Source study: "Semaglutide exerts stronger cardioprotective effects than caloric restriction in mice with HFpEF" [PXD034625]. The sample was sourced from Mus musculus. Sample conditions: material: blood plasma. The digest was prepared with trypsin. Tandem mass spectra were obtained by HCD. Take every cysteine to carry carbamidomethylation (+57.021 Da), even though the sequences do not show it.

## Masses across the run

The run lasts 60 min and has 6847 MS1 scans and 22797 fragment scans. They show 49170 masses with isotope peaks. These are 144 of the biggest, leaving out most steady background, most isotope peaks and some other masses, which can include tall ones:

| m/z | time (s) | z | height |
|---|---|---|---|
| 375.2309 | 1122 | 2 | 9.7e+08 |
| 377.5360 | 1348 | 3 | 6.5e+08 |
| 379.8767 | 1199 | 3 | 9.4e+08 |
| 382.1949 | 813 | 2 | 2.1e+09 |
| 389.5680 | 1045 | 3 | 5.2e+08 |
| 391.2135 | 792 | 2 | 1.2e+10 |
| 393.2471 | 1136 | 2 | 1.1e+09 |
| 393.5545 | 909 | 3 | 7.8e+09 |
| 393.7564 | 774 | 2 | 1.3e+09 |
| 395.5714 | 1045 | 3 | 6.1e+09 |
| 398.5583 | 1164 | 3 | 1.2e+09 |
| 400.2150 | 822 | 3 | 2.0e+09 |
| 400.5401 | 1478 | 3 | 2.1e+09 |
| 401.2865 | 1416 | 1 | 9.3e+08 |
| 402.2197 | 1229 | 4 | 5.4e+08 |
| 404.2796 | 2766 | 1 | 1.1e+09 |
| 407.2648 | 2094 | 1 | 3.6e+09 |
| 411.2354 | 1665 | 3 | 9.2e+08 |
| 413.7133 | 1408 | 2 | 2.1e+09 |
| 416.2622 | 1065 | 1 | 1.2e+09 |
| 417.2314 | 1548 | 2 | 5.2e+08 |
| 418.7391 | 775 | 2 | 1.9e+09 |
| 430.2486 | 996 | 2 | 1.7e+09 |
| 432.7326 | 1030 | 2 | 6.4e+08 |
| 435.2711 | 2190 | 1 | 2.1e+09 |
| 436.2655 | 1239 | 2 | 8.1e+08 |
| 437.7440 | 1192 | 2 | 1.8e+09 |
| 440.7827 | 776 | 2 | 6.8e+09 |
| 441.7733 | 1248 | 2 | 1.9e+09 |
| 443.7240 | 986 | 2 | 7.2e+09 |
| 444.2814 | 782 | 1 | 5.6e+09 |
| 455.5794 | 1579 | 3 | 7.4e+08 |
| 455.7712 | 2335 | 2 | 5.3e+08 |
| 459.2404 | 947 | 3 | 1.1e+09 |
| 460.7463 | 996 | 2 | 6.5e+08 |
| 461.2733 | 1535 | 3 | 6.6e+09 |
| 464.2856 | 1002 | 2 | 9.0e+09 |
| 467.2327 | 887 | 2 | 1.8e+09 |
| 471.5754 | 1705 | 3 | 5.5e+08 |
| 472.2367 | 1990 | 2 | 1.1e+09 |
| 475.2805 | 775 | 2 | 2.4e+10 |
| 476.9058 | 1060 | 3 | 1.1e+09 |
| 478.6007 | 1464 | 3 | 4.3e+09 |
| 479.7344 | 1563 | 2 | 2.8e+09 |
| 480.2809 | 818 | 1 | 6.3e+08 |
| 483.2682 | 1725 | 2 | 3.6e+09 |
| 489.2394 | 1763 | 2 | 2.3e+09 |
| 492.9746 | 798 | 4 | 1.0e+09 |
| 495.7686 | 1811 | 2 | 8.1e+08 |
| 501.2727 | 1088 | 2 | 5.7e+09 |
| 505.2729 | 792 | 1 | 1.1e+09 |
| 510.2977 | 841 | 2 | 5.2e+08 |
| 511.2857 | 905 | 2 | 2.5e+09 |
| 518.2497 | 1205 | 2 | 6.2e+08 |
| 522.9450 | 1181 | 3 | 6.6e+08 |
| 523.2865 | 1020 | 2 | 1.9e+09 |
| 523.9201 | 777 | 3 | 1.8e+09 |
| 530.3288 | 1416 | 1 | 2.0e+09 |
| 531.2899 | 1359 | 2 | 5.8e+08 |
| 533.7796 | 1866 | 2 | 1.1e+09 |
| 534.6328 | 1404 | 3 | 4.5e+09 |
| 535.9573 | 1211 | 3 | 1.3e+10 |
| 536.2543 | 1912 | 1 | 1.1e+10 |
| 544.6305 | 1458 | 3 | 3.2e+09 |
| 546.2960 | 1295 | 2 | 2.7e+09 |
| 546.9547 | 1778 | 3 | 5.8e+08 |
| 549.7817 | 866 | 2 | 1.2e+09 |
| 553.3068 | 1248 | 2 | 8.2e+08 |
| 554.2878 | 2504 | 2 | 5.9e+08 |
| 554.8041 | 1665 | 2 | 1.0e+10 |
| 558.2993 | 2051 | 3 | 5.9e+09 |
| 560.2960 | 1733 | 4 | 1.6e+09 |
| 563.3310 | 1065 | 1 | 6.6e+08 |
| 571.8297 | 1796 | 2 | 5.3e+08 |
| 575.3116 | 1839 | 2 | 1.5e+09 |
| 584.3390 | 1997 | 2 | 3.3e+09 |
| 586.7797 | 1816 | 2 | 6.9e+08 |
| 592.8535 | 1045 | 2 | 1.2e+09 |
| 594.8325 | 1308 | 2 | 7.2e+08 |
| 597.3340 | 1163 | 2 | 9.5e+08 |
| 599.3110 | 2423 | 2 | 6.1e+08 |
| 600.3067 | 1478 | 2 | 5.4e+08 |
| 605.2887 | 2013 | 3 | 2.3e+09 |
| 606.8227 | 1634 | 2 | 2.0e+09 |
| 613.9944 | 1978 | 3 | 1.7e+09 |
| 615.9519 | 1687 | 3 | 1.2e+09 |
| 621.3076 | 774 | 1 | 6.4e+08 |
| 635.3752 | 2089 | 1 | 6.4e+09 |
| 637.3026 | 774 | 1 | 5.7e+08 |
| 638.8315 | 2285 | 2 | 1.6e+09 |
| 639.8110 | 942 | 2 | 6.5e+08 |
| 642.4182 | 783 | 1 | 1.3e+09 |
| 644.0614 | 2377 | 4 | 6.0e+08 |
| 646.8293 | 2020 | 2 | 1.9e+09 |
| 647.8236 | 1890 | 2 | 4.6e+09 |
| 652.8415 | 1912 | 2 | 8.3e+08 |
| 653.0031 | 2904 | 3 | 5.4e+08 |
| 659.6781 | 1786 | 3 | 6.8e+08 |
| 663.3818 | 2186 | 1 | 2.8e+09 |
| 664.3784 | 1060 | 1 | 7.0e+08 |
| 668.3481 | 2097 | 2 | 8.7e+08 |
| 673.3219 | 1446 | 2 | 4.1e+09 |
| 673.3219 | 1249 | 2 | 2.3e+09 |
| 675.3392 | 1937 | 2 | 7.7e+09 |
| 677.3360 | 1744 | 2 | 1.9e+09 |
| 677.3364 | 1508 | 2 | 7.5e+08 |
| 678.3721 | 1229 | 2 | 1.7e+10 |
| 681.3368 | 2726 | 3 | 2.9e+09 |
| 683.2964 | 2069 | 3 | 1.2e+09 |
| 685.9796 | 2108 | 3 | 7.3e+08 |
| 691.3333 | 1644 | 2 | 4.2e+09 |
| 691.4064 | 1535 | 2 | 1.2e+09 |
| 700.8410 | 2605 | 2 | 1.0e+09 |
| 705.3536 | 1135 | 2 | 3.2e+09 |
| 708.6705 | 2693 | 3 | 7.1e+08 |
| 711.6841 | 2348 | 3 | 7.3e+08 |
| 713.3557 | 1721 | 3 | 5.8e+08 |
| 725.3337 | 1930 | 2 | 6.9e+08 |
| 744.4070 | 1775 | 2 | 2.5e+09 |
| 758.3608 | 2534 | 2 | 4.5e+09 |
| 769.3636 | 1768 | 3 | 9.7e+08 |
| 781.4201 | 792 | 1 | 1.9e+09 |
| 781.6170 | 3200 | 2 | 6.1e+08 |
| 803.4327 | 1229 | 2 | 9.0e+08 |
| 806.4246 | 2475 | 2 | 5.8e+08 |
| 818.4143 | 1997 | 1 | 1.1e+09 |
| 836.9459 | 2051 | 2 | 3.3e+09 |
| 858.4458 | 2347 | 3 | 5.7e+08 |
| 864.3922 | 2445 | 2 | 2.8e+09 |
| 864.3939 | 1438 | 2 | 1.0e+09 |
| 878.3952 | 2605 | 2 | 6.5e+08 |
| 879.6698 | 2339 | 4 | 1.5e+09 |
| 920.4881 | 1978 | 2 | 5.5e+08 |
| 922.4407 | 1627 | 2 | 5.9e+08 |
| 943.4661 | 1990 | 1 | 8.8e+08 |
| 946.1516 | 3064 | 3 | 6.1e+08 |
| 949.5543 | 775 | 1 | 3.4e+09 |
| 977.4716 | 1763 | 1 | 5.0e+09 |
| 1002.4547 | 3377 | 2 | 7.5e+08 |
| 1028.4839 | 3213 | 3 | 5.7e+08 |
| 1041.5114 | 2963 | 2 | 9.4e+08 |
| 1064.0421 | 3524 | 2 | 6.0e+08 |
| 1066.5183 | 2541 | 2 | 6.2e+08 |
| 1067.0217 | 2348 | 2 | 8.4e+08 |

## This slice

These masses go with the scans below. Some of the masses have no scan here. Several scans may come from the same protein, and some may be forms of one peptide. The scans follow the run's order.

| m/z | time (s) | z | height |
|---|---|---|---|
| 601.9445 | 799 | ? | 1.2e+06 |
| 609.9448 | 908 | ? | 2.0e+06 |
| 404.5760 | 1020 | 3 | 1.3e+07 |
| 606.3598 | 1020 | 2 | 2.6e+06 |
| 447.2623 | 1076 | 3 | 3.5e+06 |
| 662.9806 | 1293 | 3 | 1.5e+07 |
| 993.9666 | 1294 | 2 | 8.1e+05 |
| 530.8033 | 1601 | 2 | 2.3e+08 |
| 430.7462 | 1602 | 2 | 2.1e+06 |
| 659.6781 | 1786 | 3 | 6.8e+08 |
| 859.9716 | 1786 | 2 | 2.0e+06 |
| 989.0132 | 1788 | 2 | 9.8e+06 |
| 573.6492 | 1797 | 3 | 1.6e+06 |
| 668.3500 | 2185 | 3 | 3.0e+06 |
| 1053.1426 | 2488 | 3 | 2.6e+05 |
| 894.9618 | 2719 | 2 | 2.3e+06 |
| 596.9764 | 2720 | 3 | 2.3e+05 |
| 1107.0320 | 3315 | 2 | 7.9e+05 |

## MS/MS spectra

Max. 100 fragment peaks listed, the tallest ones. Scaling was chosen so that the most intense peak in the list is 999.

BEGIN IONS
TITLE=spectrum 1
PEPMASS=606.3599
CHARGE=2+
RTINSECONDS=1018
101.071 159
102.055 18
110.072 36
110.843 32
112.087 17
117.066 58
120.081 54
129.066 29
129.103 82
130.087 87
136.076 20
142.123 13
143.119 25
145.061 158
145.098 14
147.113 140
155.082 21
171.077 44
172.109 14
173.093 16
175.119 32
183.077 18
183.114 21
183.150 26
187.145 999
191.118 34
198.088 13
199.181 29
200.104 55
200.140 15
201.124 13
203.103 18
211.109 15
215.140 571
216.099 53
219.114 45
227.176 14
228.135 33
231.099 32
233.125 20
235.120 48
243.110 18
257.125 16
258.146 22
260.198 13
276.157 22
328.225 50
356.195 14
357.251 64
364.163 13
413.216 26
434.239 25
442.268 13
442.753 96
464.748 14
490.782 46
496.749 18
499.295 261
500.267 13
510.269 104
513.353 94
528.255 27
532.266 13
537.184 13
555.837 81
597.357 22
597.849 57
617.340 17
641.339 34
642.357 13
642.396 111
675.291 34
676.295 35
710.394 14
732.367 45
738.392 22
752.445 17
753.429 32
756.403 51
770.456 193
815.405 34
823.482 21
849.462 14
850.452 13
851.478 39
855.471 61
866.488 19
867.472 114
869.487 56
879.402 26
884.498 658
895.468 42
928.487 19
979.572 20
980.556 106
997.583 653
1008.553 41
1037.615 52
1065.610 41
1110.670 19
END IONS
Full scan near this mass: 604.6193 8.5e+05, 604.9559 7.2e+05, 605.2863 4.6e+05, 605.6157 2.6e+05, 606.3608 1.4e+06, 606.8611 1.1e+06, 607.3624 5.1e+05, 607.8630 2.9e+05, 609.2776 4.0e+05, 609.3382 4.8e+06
Candidates, best first:
  TLLNQERPIK (0.99)
From: Fibrinogen beta chain (Fgb, Q8K0E8)
Peaks accounted for: 101.071 is Q immonium | 102.055 is E immonium | 112.087 is R-17 immonium | 129.103 is y1-18 | 130.087 is y1-17 | 147.113 is y1 | 187.145 is a2 | 199.181 is internal-LL-28 | 200.140 is internal-LN-28 | 215.140 is b2 | 227.176 is internal-LL | 228.135 is internal-LN | 243.110 is internal-NQ | 260.198 is y2 | 328.225 is b3 | 356.195 is internal-LNQ | 357.251 is y3 | 434.239 is y7-17(2+) | 442.268 is b4 | 442.753 is y7(2+) | 490.782 is y8-17(2+) | 499.295 is y8(2+) | 513.353 is y4 | 528.255 is internal-NQER | 555.837 is y9(2+) | 597.357 is precursor-18(2+) | 597.849 is precursor-17(2+) | 642.396 is y5 | 752.445 is y6-18 | 753.429 is y6-17 | 770.456 is y6 | 855.471 is b7 | 866.488 is y7-18 | 867.472 is y7-17 | 884.498 is y7 | 979.572 is y8-18 | 980.556 is y8-17 | 997.583 is y8 | 1037.615 is a9 | 1065.610 is b9 | 1110.670 is y9

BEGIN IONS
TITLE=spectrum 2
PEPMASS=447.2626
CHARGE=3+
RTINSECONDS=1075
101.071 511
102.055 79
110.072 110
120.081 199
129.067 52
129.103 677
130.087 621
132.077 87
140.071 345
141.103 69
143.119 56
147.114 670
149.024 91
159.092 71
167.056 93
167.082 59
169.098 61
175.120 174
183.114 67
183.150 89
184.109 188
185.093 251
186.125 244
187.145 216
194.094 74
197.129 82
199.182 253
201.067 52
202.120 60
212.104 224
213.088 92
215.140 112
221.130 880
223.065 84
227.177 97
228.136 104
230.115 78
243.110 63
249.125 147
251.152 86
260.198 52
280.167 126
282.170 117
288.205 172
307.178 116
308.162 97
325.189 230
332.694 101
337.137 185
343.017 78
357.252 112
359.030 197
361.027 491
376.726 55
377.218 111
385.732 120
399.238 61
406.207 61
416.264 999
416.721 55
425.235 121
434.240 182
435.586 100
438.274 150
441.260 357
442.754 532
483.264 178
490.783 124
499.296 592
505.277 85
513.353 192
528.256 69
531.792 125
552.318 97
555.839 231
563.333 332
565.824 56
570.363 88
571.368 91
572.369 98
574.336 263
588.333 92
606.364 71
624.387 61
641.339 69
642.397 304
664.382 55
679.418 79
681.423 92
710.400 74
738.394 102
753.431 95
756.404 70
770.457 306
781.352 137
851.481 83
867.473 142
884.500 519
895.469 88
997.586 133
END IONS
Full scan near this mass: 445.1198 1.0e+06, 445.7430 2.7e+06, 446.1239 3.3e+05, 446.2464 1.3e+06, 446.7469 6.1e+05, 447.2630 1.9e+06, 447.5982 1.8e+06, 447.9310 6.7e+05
Relative to scan 1, this peptide measures about 128.06 Da heavier. Recurring here: that scan's y4, y5, y6, y7, y7(2+), y8, y8(2+) and y9(2+).
Candidates, best first:
  QTLLNQERPIK (0.99)
From: Fibrinogen beta chain (Fgb, Q8K0E8)
Peaks accounted for: 101.071 is a1 | 102.055 is E immonium | 129.103 is y1-18 | 130.087 is y1-17 | 147.114 is y1 | 187.145 is internal-TL-28 | 197.129 is internal-TL-18 | 199.182 is internal-LL-28 | 202.120 is a2 | 212.104 is b2-18 | 213.088 is b2-17 | 215.140 is internal-TL | 227.177 is internal-LL | 228.136 is internal-LN | 230.115 is b2 | 243.110 is internal-NQ | 260.198 is y2 | 325.189 is b3-18 | 357.252 is y3 | 376.726 is y6-18(2+) | 377.218 is y6-17(2+) | 385.732 is y6(2+) | 434.240 is y7-17(2+) | 438.274 is b4-18 | 441.260 is precursor-18(3+) | 442.754 is y7(2+) | 483.264 is b8-18(2+) | 490.783 is y8-17(2+) | 499.296 is y8(2+) | 513.353 is y4 | 528.256 is internal-NQER | 531.792 is b9-18(2+) | 552.318 is b5-18 | 555.839 is y9(2+) | 588.333 is b10-18(2+) | 606.364 is y10(2+) | 624.387 is y5-18 | 642.397 is y5 | 753.431 is y6-17 | 770.457 is y6 | 867.473 is y7-17 | 884.500 is y7 | 997.586 is y8

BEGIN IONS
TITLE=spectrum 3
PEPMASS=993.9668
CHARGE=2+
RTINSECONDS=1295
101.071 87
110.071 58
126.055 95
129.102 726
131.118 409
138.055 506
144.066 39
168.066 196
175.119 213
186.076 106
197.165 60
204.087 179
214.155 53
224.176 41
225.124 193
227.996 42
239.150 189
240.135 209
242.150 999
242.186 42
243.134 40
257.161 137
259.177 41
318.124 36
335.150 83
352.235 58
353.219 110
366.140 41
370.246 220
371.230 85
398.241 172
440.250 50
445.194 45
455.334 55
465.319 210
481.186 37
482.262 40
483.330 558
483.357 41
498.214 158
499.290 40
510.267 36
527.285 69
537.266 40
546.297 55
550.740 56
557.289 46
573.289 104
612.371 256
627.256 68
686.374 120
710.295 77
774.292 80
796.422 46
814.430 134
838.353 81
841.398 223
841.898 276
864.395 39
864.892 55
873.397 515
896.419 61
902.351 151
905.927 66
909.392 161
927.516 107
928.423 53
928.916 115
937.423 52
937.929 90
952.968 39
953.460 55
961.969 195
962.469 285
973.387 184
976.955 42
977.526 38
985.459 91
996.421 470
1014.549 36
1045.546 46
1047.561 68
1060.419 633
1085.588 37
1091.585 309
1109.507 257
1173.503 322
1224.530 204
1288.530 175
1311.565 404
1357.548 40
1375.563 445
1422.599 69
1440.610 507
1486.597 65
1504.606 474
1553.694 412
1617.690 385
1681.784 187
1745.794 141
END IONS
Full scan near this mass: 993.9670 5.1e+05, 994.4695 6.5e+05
Candidates, best first:
  IQKLESDISAQM[Oxidation]EYCR (0.99)
From: Fibrinogen beta chain (Fgb, Q8K0E8)
Peaks accounted for: 101.071 is Q immonium | 175.119 is y1 | 214.155 is a2 | 225.124 is b2-17 | 242.150 is b2 | 242.186 is internal-KL | 243.134 is internal-LE | 257.161 is internal-QK | 318.124 is y2-17 | 335.150 is y2 | 352.235 is b3-18 | 353.219 is b3-17 | 370.246 is b3 | 371.230 is internal-KLE | 445.194 is internal-LESD | 455.334 is a4 | 465.319 is b4-18 | 481.186 is y3-17 | 483.330 is b4 | 498.214 is y3 | 499.290 is internal-QKLE | 612.371 is b5 | 627.256 is y4 | 710.295 is y5-64 | 774.292 is y5 | 796.422 is b7-18 | 814.430 is b7 | 838.353 is y6-64 | 841.398 is y14-64(2+) | 841.898 is y14-64(2+) M+1 | 864.395 is y14-18(2+) | 864.892 is y14-18(2+) M+1 | 873.397 is y14(2+) | 902.351 is y6 | 909.392 is y7-64 | 927.516 is b8 | 928.423 is y15-18(2+) | 928.916 is y15-17(2+) | 937.423 is y15(2+) | 937.929 is y15(2+) M+1 | 961.969 is precursor-64(2+) | 962.469 is precursor-64(2+) M+1 | 973.387 is y7 | 985.459 is precursor-17(2+) | 996.421 is y8-64 | 1014.549 is b9 | 1060.419 is y8 | 1085.588 is b10 | 1109.507 is y9-64 | 1173.503 is y9 | 1224.530 is y10-64 | 1288.530 is y10 | 1311.565 is y11-64 | 1357.548 is y11-18 | 1375.563 is y11 | 1440.610 is y12-64 | 1486.597 is y12-18 | 1504.606 is y12 | 1553.694 is y13-64 | 1617.690 is y13 | 1681.784 is y14-64 | 1745.794 is y14

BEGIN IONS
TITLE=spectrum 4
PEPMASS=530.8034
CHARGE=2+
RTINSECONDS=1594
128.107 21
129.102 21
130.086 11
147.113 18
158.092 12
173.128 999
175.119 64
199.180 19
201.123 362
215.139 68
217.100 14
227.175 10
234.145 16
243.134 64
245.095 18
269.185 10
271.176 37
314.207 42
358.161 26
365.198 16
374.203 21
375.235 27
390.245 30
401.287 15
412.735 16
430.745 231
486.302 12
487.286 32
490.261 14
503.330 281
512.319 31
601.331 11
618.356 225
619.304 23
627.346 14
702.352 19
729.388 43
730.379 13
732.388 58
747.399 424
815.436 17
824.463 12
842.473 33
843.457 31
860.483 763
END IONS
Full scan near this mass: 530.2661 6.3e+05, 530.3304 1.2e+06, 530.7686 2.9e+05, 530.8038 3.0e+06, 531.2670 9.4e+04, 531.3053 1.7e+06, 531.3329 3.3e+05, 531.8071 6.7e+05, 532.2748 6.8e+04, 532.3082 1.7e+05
Candidates, best first:
  SILEDLRSK (0.99)
From: Fibrinogen beta chain (Fgb, Q8K0E8)
Peaks accounted for: 129.102 is y1-18 | 130.086 is y1-17 | 147.113 is y1 | 173.128 is a2 | 199.180 is internal-IL-28 | 201.123 is b2 | 215.139 is internal-LE-28 | 227.175 is internal-IL | 234.145 is y2 | 243.134 is internal-LE | 314.207 is b3 | 358.161 is internal-LED | 365.198 is y6-18(2+) | 374.203 is y6(2+) | 390.245 is y3 | 430.745 is y7(2+) | 486.302 is y4-17 | 487.286 is y8(2+) | 503.330 is y4 | 601.331 is y5-17 | 618.356 is y5 | 729.388 is y6-18 | 730.379 is y6-17 | 747.399 is y6 | 842.473 is y7-18 | 843.457 is y7-17 | 860.483 is y7

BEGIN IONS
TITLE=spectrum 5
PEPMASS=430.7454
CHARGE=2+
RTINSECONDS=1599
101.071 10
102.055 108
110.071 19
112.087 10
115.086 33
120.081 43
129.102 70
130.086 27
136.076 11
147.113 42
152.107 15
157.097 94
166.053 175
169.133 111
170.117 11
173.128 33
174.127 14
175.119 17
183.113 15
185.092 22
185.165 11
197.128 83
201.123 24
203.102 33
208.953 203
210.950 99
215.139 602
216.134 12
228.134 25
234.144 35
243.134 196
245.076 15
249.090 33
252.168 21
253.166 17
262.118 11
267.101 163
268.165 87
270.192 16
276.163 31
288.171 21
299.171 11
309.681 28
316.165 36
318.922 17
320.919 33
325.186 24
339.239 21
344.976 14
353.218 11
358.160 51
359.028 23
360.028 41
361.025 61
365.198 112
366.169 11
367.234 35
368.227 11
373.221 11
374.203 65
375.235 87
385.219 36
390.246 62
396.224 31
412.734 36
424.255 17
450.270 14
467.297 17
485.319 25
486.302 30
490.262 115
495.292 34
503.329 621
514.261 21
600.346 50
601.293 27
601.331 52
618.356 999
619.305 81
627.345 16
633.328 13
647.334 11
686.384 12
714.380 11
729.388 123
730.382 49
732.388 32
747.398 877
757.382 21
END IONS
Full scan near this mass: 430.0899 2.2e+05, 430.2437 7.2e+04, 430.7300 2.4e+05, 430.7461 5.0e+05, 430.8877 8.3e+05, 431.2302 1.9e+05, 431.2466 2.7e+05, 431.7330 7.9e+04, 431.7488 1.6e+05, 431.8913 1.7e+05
Relative to scan 4, the neutral mass is about 200.12 Da lighter. Shared peaks include scan 4's y1, y2, y3, y4, y5, y6 and y6(2+).
Candidates, best first:
  LEDLRSK (0.99)
From: Fibrinogen beta chain (Fgb, Q8K0E8) (or a close relative)
Peaks accounted for: 102.055 is E immonium | 112.087 is R-17 immonium | 129.102 is y1-18 | 130.086 is y1-17 | 147.113 is y1 | 215.139 is a2 | 216.134 is y2-18 | 234.144 is y2 | 243.134 is b2 | 245.076 is internal-ED | 252.168 is y4(2+) | 270.192 is internal-LR | 309.681 is y5(2+) | 358.160 is b3 | 365.198 is y6-18(2+) | 373.221 is y3-17 | 374.203 is y6(2+) | 385.219 is internal-DLR | 390.246 is y3 | 485.319 is y4-18 | 486.302 is y4-17 | 503.329 is y4 | 514.261 is internal-EDLR | 600.346 is y5-18 | 601.331 is y5-17 | 618.356 is y5 | 627.345 is b5 | 686.384 is a6 | 714.380 is b6 | 729.388 is y6-18 | 747.398 is y6

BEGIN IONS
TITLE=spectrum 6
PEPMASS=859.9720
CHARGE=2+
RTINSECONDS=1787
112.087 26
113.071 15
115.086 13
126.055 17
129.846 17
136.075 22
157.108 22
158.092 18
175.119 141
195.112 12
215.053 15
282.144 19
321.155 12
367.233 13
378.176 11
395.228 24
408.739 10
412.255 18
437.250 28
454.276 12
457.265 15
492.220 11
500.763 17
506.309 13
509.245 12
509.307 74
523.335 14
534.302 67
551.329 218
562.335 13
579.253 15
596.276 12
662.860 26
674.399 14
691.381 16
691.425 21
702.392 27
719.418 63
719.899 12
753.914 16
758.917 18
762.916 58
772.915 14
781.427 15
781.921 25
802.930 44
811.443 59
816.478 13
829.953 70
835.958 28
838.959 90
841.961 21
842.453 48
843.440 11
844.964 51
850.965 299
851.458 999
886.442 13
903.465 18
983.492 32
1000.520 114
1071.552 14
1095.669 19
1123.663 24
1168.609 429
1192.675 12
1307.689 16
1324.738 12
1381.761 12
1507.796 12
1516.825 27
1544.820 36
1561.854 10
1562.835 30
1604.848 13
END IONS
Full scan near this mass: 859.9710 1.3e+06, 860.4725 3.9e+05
Candidates, best first:
  PPSLRPAPPPISGGGYR (0.99)
From: Fibrinogen beta chain (Fgb, Q8K0E8)
Peaks accounted for: 112.087 is R-17 immonium | 136.075 is Y immonium | 157.108 is y1-18 | 158.092 is y1-17 | 175.119 is y1 | 195.112 is b2 | 282.144 is b3 | 321.155 is y2-17 | 367.233 is a4 | 378.176 is y3-17 | 395.228 is b4 | 408.739 is b8(2+) | 454.276 is internal-PSLR | 457.265 is b9(2+) | 492.220 is y5-17 | 500.763 is y10(2+) | 509.245 is y5 | 523.335 is a5 | 534.302 is b5-17 | 551.329 is b5 | 562.335 is b11(2+) | 579.253 is y6-17 | 596.276 is y6 | 691.381 is b15(2+) | 691.425 is a7 | 702.392 is b7-17 | 719.418 is b7 | 753.914 is y15-18(2+) | 762.916 is y15(2+) | 772.915 is b16(2+) | 802.930 is y16-17(2+) | 811.443 is y16(2+) | 816.478 is b8 | 850.965 is precursor-18(2+) | 851.458 is precursor-17(2+) | 886.442 is y9-17 | 903.465 is y9 | 983.492 is y10-17 | 1000.520 is y10 | 1071.552 is y11 | 1095.669 is a11 | 1123.663 is b11 | 1168.609 is y12 | 1192.675 is b12-18 | 1324.738 is b14 | 1381.761 is b15 | 1507.796 is y15-17 | 1516.825 is a16 | 1544.820 is b16 | 1604.848 is y16-17

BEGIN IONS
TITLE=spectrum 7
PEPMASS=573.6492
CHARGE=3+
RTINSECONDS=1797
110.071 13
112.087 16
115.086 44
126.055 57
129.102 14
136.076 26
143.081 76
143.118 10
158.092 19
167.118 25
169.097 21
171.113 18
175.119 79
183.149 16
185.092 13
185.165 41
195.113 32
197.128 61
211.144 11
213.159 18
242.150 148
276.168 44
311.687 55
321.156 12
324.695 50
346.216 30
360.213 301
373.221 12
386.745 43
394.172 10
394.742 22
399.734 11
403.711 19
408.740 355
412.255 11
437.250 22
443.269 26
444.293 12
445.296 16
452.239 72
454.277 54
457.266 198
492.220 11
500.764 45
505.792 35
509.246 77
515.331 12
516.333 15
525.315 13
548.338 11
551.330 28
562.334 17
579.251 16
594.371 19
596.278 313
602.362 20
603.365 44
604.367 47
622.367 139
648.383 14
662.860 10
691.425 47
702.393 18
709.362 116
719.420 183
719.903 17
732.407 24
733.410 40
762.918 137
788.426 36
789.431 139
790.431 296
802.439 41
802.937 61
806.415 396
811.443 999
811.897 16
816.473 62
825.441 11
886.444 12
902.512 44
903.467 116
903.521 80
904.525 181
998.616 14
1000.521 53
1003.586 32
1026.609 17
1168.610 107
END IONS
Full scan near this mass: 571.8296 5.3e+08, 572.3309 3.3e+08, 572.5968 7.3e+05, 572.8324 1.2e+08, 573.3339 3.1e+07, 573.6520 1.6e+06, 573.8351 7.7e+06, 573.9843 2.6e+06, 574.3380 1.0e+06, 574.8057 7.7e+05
The same neutral mass as scan 6, in a different charge state and at about the same time. Shared peaks include scan 6's y5, y6, y9, y10, y10(2+), y12, y15(2+) and y16(2+).
Candidates, best first:
  PPSLRPAPPPISGGGYR (0.99)
From: Fibrinogen beta chain (Fgb, Q8K0E8)
Peaks accounted for: 112.087 is R-17 immonium | 136.076 is Y immonium | 158.092 is y1-17 | 167.118 is a2 | 169.097 is internal-PA | 175.119 is y1 | 183.149 is internal-PI-28 | 185.092 is internal-PS | 195.113 is b2 | 211.144 is internal-PI | 276.168 is b5(2+) | 321.156 is y2-17 | 324.695 is b6(2+) | 360.213 is b7(2+) | 399.734 is b8-18(2+) | 403.711 is y8(2+) | 408.740 is b8(2+) | 452.239 is y9(2+) | 454.277 is internal-PSLR | 457.266 is b9(2+) | 492.220 is y5-17 | 500.764 is y10(2+) | 505.792 is b10(2+) | 509.246 is y5 | 551.330 is b5 | 562.334 is b11(2+) | 579.251 is y6-17 | 596.278 is y6 | 622.367 is internal-PSLRPA | 648.383 is b6 | 691.425 is a7 | 702.393 is b7-17 | 709.362 is y7 | 719.420 is b7 | 762.918 is y15(2+) | 802.439 is y16-18(2+) | 802.937 is y16-17(2+) | 806.415 is y8 | 811.443 is y16(2+) | 816.473 is b8 | 886.444 is y9-17 | 903.467 is y9 | 1000.521 is y10 | 1168.610 is y12

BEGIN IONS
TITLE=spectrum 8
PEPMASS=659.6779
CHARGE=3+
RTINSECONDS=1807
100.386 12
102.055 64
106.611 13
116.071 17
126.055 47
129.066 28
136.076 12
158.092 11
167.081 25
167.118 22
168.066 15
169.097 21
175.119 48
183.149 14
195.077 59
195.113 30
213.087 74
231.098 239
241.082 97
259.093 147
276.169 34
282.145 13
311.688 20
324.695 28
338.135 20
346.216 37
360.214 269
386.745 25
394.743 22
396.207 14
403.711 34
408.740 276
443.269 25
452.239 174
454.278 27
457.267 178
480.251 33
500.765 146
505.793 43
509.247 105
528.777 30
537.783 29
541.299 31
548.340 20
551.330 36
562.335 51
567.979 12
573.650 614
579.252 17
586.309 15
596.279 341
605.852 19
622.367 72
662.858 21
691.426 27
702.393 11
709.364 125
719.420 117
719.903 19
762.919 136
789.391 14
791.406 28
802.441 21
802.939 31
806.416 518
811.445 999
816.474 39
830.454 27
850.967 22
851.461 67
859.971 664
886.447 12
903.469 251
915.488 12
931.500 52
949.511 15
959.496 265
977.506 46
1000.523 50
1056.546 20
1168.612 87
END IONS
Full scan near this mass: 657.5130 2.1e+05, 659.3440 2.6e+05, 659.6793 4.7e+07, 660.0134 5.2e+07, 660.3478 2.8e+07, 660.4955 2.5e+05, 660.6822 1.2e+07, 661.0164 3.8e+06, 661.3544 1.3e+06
Against scan 6, this peptide measures about 258.08 Da heavier. The two peak together, so the shorter may have broken off the longer in the ion source. Recurring here: scan 6's y5, y6, y9, y10, y10(2+), y12, y15(2+) and y16(2+). Shifted by that mass, divided by the ion's charge: scan 6's b7 to 977.506 (b9 here), b8(2+) to 537.783 (b10(2+) here), b9(2+) to 586.309 (b11(2+) here).
Candidates, best first:
  EEPPSLRPAPPPISGGGYR (0.99)
From: Fibrinogen beta chain (Fgb, Q8K0E8)
Peaks accounted for: 102.055 is a1 | 136.076 is Y immonium | 158.092 is y1-17 | 167.118 is internal-PP-28 | 169.097 is internal-PA | 175.119 is y1 | 195.113 is internal-PP | 231.098 is a2 | 241.082 is b2-18 | 259.093 is b2 | 282.145 is internal-PPS | 338.135 is b3-18 | 396.207 is b7-18(2+) | 403.711 is y8(2+) | 452.239 is y9(2+) | 454.278 is internal-PSLR | 480.251 is b9-18(2+) | 500.765 is y10(2+) | 509.247 is y5 | 528.777 is b10-18(2+) | 537.783 is b10(2+) | 541.299 is y16(3+) | 551.330 is internal-PPSLR | 573.650 is y17(3+) | 579.252 is y6-17 | 586.309 is b11(2+) | 596.279 is y6 | 622.367 is internal-PSLRPA | 662.858 is y13(2+) | 709.364 is y7 | 762.919 is y15(2+) | 789.391 is y8-17 | 791.406 is b7-18 | 802.441 is y16-18(2+) | 802.939 is y16-17(2+) | 806.416 is y8 | 811.445 is y16(2+) | 850.967 is y17-18(2+) | 851.461 is y17-17(2+) | 859.971 is y17(2+) | 886.447 is y9-17 | 903.469 is y9 | 915.488 is y18-18(2+) | 949.511 is a9 | 959.496 is b9-18 | 977.506 is b9 | 1000.523 is y10 | 1056.546 is b10-18 | 1168.612 is y12

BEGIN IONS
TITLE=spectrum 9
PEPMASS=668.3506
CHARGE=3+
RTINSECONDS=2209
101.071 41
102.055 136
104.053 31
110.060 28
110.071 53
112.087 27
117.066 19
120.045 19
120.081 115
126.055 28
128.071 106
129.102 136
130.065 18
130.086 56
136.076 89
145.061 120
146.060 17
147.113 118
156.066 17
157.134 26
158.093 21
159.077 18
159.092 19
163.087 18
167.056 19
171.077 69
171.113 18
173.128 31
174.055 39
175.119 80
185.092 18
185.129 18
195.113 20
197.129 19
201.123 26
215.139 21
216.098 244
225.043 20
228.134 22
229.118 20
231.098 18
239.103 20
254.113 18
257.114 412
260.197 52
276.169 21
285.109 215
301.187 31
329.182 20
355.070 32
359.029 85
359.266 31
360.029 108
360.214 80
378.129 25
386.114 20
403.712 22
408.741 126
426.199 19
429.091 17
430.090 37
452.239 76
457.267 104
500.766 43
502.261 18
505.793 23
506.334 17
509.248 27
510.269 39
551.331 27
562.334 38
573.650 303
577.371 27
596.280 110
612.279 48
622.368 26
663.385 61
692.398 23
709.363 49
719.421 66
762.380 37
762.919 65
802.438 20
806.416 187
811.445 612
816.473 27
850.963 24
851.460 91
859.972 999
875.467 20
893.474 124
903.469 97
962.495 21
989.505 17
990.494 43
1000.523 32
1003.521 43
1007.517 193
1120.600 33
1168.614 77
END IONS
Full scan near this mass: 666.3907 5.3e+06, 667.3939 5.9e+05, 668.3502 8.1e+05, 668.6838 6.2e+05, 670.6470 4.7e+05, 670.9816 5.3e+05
Compared with scan 8, this peptide measures about 26.02 Da heavier. The peaks in common include that scan's y9(2+), y10, y10(2+), y12, y15(2+), y16(2+), y17(2+) and y17(3+). Shifted by that mass: that scan's b2 to 285.109, b9 to 1003.521.
Candidates, best first:
  [Delta:H(2)C(2)]-EEPPSLRPAPPPISGGGYR (0.85)
From: Fibrinogen beta chain (Fgb, Q8K0E8)
Peaks accounted for: 102.055 is E immonium | 112.087 is R-17 immonium | 117.066 is internal-SG-28 | 128.071 is a1 | 136.076 is Y immonium | 145.061 is internal-SG | 156.066 is b1 | 158.093 is y1-17 | 173.128 is internal-SL-28 | 175.119 is y1 | 185.092 is internal-PS | 195.113 is internal-PP | 201.123 is internal-SL | 257.114 is a2 | 285.109 is b2 | 403.712 is y8(2+) | 452.239 is y9(2+) | 500.766 is y10(2+) | 502.261 is b9(2+) | 509.248 is y5 | 551.331 is internal-PPSLR | 573.650 is y17(3+) | 596.280 is y6 | 622.368 is internal-PSLRPA | 709.363 is y7 | 762.919 is y15(2+) | 802.438 is y16-18(2+) | 806.416 is y8 | 811.445 is y16(2+) | 850.963 is y17-18(2+) | 851.460 is y17-17(2+) | 859.972 is y17(2+) | 903.469 is y9 | 1000.523 is y10 | 1003.521 is b9 | 1168.614 is y12

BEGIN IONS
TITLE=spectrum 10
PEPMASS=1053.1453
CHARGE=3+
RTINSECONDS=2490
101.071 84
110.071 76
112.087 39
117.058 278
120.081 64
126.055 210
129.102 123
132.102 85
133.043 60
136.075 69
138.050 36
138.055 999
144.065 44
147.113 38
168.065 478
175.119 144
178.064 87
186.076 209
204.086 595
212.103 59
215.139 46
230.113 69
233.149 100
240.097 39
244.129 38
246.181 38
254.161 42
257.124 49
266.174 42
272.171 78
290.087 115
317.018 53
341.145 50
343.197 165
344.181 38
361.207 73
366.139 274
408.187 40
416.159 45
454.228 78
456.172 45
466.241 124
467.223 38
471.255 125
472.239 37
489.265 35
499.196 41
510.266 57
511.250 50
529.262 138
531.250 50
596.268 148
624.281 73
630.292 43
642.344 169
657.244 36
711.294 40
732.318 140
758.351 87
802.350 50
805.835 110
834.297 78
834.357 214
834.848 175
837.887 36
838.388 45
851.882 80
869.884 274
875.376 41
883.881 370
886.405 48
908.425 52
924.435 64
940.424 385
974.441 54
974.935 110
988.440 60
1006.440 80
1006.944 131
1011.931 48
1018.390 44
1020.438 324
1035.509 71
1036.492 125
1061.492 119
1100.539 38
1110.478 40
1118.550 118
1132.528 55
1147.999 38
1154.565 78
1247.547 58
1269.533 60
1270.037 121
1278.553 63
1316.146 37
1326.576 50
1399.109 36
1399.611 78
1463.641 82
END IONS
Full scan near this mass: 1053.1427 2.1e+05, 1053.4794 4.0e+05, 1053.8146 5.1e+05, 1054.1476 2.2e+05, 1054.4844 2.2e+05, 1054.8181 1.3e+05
Candidates, best first:
  RPPDAGGCLHADTDM[Oxidation]GVLCPTGCTLQQTL (0.99)
From: Fibrinogen beta chain (Fgb, Q8K0E8)
Peaks accounted for: 101.071 is Q immonium | 110.071 is H immonium | 112.087 is R-17 immonium | 132.102 is y1 | 133.043 is C(cam) immonium | 215.139 is y2-18 | 233.149 is y2 | 254.161 is b2 | 341.145 is internal-PDAG | 343.197 is y3-18 | 344.181 is y3-17 | 361.207 is y3 | 416.159 is internal-CPTG | 466.241 is b4 | 471.255 is y4-18 | 472.239 is y4-17 | 489.265 is y4 | 531.250 is b10(2+) | 624.281 is b12(2+) | 630.292 is internal-PTGCTL | 732.318 is b14(2+) | 805.835 is b15(2+) | 875.376 is b17-17(2+) | 883.881 is b17(2+) | 924.435 is b9 | 940.424 is b18(2+) | 1011.931 is b19-17(2+) | 1020.438 is b19(2+) | 1061.492 is b10 | 1100.539 is y10-18 | 1110.478 is b21-18(2+) | 1118.550 is y10 | 1132.528 is b11 | 1147.999 is b22(2+) | 1247.547 is b12 | 1269.533 is b24-18(2+) | 1270.037 is b24-18(2+) M+1 | 1326.576 is b25-17(2+) | 1399.109 is b26(2+) | 1399.611 is b26(2+) M+1 | 1463.641 is b14

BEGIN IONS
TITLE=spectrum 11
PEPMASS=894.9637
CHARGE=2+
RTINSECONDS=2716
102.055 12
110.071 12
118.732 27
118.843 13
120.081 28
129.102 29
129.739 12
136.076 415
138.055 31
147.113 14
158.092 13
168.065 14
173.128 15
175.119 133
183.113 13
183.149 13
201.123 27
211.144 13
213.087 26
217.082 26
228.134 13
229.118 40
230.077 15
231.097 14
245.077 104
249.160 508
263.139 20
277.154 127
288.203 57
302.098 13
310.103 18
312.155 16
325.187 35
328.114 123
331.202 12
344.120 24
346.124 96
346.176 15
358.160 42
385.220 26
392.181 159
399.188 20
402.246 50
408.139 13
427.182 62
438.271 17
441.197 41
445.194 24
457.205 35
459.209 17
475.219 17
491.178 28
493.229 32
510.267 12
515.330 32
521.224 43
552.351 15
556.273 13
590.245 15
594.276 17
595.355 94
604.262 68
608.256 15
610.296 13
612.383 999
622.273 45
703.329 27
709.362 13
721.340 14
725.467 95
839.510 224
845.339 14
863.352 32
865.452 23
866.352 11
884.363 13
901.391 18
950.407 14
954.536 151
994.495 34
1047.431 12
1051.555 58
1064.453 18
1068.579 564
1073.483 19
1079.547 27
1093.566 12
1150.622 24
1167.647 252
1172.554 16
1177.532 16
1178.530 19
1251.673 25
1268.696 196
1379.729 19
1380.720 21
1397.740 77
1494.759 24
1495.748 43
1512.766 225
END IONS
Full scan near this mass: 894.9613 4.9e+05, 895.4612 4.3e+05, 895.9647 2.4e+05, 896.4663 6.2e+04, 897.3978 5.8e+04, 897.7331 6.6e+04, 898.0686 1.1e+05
Candidates, best first:
  YIDETVNDNIPLNLR (0.99)
From: Fibrinogen beta chain (Fgb, Q8K0E8)
Peaks accounted for: 102.055 is E immonium | 136.076 is Y immonium | 158.092 is y1-17 | 173.128 is internal-TV-28 | 175.119 is y1 | 183.113 is internal-TV-18 | 183.149 is internal-IP-28 | 201.123 is internal-TV | 211.144 is internal-IP | 213.087 is internal-ET-18 | 217.082 is internal-DE-28 | 228.134 is internal-NI | 229.118 is internal-ID | 230.077 is internal-ND | 231.097 is internal-ET | 245.077 is internal-DE | 249.160 is a2 | 277.154 is b2 | 288.203 is y2 | 325.187 is internal-NIP | 328.114 is internal-DET-18 | 344.120 is internal-NDN | 346.124 is internal-DET | 358.160 is internal-IDE | 385.220 is y3-17 | 392.181 is b3 | 402.246 is y3 | 438.271 is internal-NIPL | 445.194 is internal-DETV | 457.205 is internal-NDNI | 459.209 is internal-IDET | 493.229 is a4 | 515.330 is y4 | 521.224 is b4 | 594.276 is a5 | 595.355 is y5-17 | 604.262 is b5-18 | 612.383 is y5 | 622.273 is b5 | 703.329 is b6-18 | 721.340 is b6 | 725.467 is y6 | 839.510 is y7 | 950.407 is b8 | 954.536 is y8 | 1047.431 is b9-17 | 1051.555 is y9-17 | 1064.453 is b9 | 1068.579 is y9 | 1150.622 is y10-17 | 1167.647 is y10 | 1177.532 is b10 | 1178.530 is b10 M+1 | 1251.673 is y11-17 | 1268.696 is y11 | 1379.729 is y12-18 | 1380.720 is y12-17 | 1397.740 is y12 | 1494.759 is y13-18 | 1495.748 is y13-17 | 1512.766 is y13

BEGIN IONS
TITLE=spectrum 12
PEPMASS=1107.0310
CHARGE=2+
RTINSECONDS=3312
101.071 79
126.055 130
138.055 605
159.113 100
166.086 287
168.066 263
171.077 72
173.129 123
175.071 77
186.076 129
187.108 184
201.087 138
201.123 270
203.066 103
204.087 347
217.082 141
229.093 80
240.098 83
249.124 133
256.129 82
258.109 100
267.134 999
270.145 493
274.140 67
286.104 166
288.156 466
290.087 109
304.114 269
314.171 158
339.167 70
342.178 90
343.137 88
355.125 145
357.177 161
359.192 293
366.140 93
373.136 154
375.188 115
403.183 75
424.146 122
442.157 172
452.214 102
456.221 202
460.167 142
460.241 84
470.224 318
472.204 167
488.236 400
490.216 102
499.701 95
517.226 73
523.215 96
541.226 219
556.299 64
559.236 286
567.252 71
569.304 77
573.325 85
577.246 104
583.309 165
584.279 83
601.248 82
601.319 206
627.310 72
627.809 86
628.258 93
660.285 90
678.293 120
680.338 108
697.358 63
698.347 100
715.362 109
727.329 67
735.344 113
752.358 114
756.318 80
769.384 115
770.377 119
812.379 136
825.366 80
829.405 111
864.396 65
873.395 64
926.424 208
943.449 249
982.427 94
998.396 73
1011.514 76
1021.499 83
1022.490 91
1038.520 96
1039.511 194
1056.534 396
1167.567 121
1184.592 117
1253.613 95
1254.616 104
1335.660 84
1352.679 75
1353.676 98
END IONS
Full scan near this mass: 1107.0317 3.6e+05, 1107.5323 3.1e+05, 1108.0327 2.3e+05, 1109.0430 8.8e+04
Candidates, best first:
  SSIAELNNNIQSVSDTSSVTF (0.99)
From: Fibrinogen beta chain (Fgb, Q8K0E8)
Peaks accounted for: 101.071 is Q immonium | 159.113 is internal-SV-28 | 166.086 is y1 | 173.129 is internal-SI-28 | 175.071 is b2 | 187.108 is internal-SV | 201.087 is internal-AE | 201.123 is internal-SI | 203.066 is internal-SD | 217.082 is internal-DT | 229.093 is internal-NN | 249.124 is y2-18 | 256.129 is internal-SVS-18 | 267.134 is y2 | 270.145 is b3-18 | 274.140 is internal-SVS | 286.104 is internal-SDT-18 | 288.156 is b3 | 304.114 is internal-SDT | 314.171 is internal-IAE | 339.167 is internal-ELN-18 | 342.178 is internal-LNN | 343.137 is internal-NNN | 357.177 is internal-ELN | 359.192 is b4 | 375.188 is internal-TSSV | 403.183 is internal-VSDT | 456.221 is internal-LNNN | 460.241 is a5 | 470.224 is b5-18 | 488.236 is b5 | 573.325 is a6 | 583.309 is b6-18 | 601.319 is b6 | 697.358 is b7-18 | 715.362 is b7 | 812.379 is b8-17 | 825.366 is y8-18 | 829.405 is b8 | 926.424 is b9-17 | 943.449 is b9 | 1038.520 is b10-18 | 1039.511 is b10-17 | 1056.534 is b10 | 1167.567 is b11-17 | 1184.592 is b11 | 1253.613 is b12-18 | 1254.616 is b12-18 M+1 | 1352.679 is b13-18 | 1353.676 is b13-17

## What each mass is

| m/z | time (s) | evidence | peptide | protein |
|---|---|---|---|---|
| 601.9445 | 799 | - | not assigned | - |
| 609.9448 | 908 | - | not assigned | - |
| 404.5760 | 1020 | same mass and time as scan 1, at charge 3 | TLLNQERPIK | Fgb |
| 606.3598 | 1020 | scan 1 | TLLNQERPIK | Fgb |
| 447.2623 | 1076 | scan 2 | QTLLNQERPIK | Fgb |
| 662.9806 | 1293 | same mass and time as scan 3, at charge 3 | IQKLESDISAQM[Oxidation]EYCR | Fgb |
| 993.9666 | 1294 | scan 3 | IQKLESDISAQM[Oxidation]EYCR | Fgb |
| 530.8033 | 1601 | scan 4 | SILEDLRSK | Fgb |
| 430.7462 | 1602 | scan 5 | LEDLRSK | Fgb (or a close relative) |
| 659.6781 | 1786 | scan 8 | EEPPSLRPAPPPISGGGYR | Fgb |
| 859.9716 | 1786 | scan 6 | PPSLRPAPPPISGGGYR | Fgb |
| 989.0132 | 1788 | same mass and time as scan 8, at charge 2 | EEPPSLRPAPPPISGGGYR | Fgb |
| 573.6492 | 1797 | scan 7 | PPSLRPAPPPISGGGYR | Fgb |
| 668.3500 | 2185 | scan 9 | [Delta:H(2)C(2)]-EEPPSLRPAPPPISGGGYR | Fgb |
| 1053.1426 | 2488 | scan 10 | RPPDAGGCLHADTDM[Oxidation]GVLCPTGCTLQQTL | Fgb |
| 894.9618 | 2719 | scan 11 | YIDETVNDNIPLNLR | Fgb |
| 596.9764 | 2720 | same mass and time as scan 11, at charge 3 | YIDETVNDNIPLNLR | Fgb |
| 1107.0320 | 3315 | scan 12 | SSIAELNNNIQSVSDTSSVTF | Fgb |

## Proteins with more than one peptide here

- Scans 1, 2, 3, 4, 5, 6, 7, 8, 9, 10, 11 and 12: 10 peptides of Fibrinogen beta chain (Fgb, Q8K0E8). These scans cover residues 44-62, 78-135, 172-186 and 190-214 of its 481 residues. 1 of the peptides could also come from a close relative.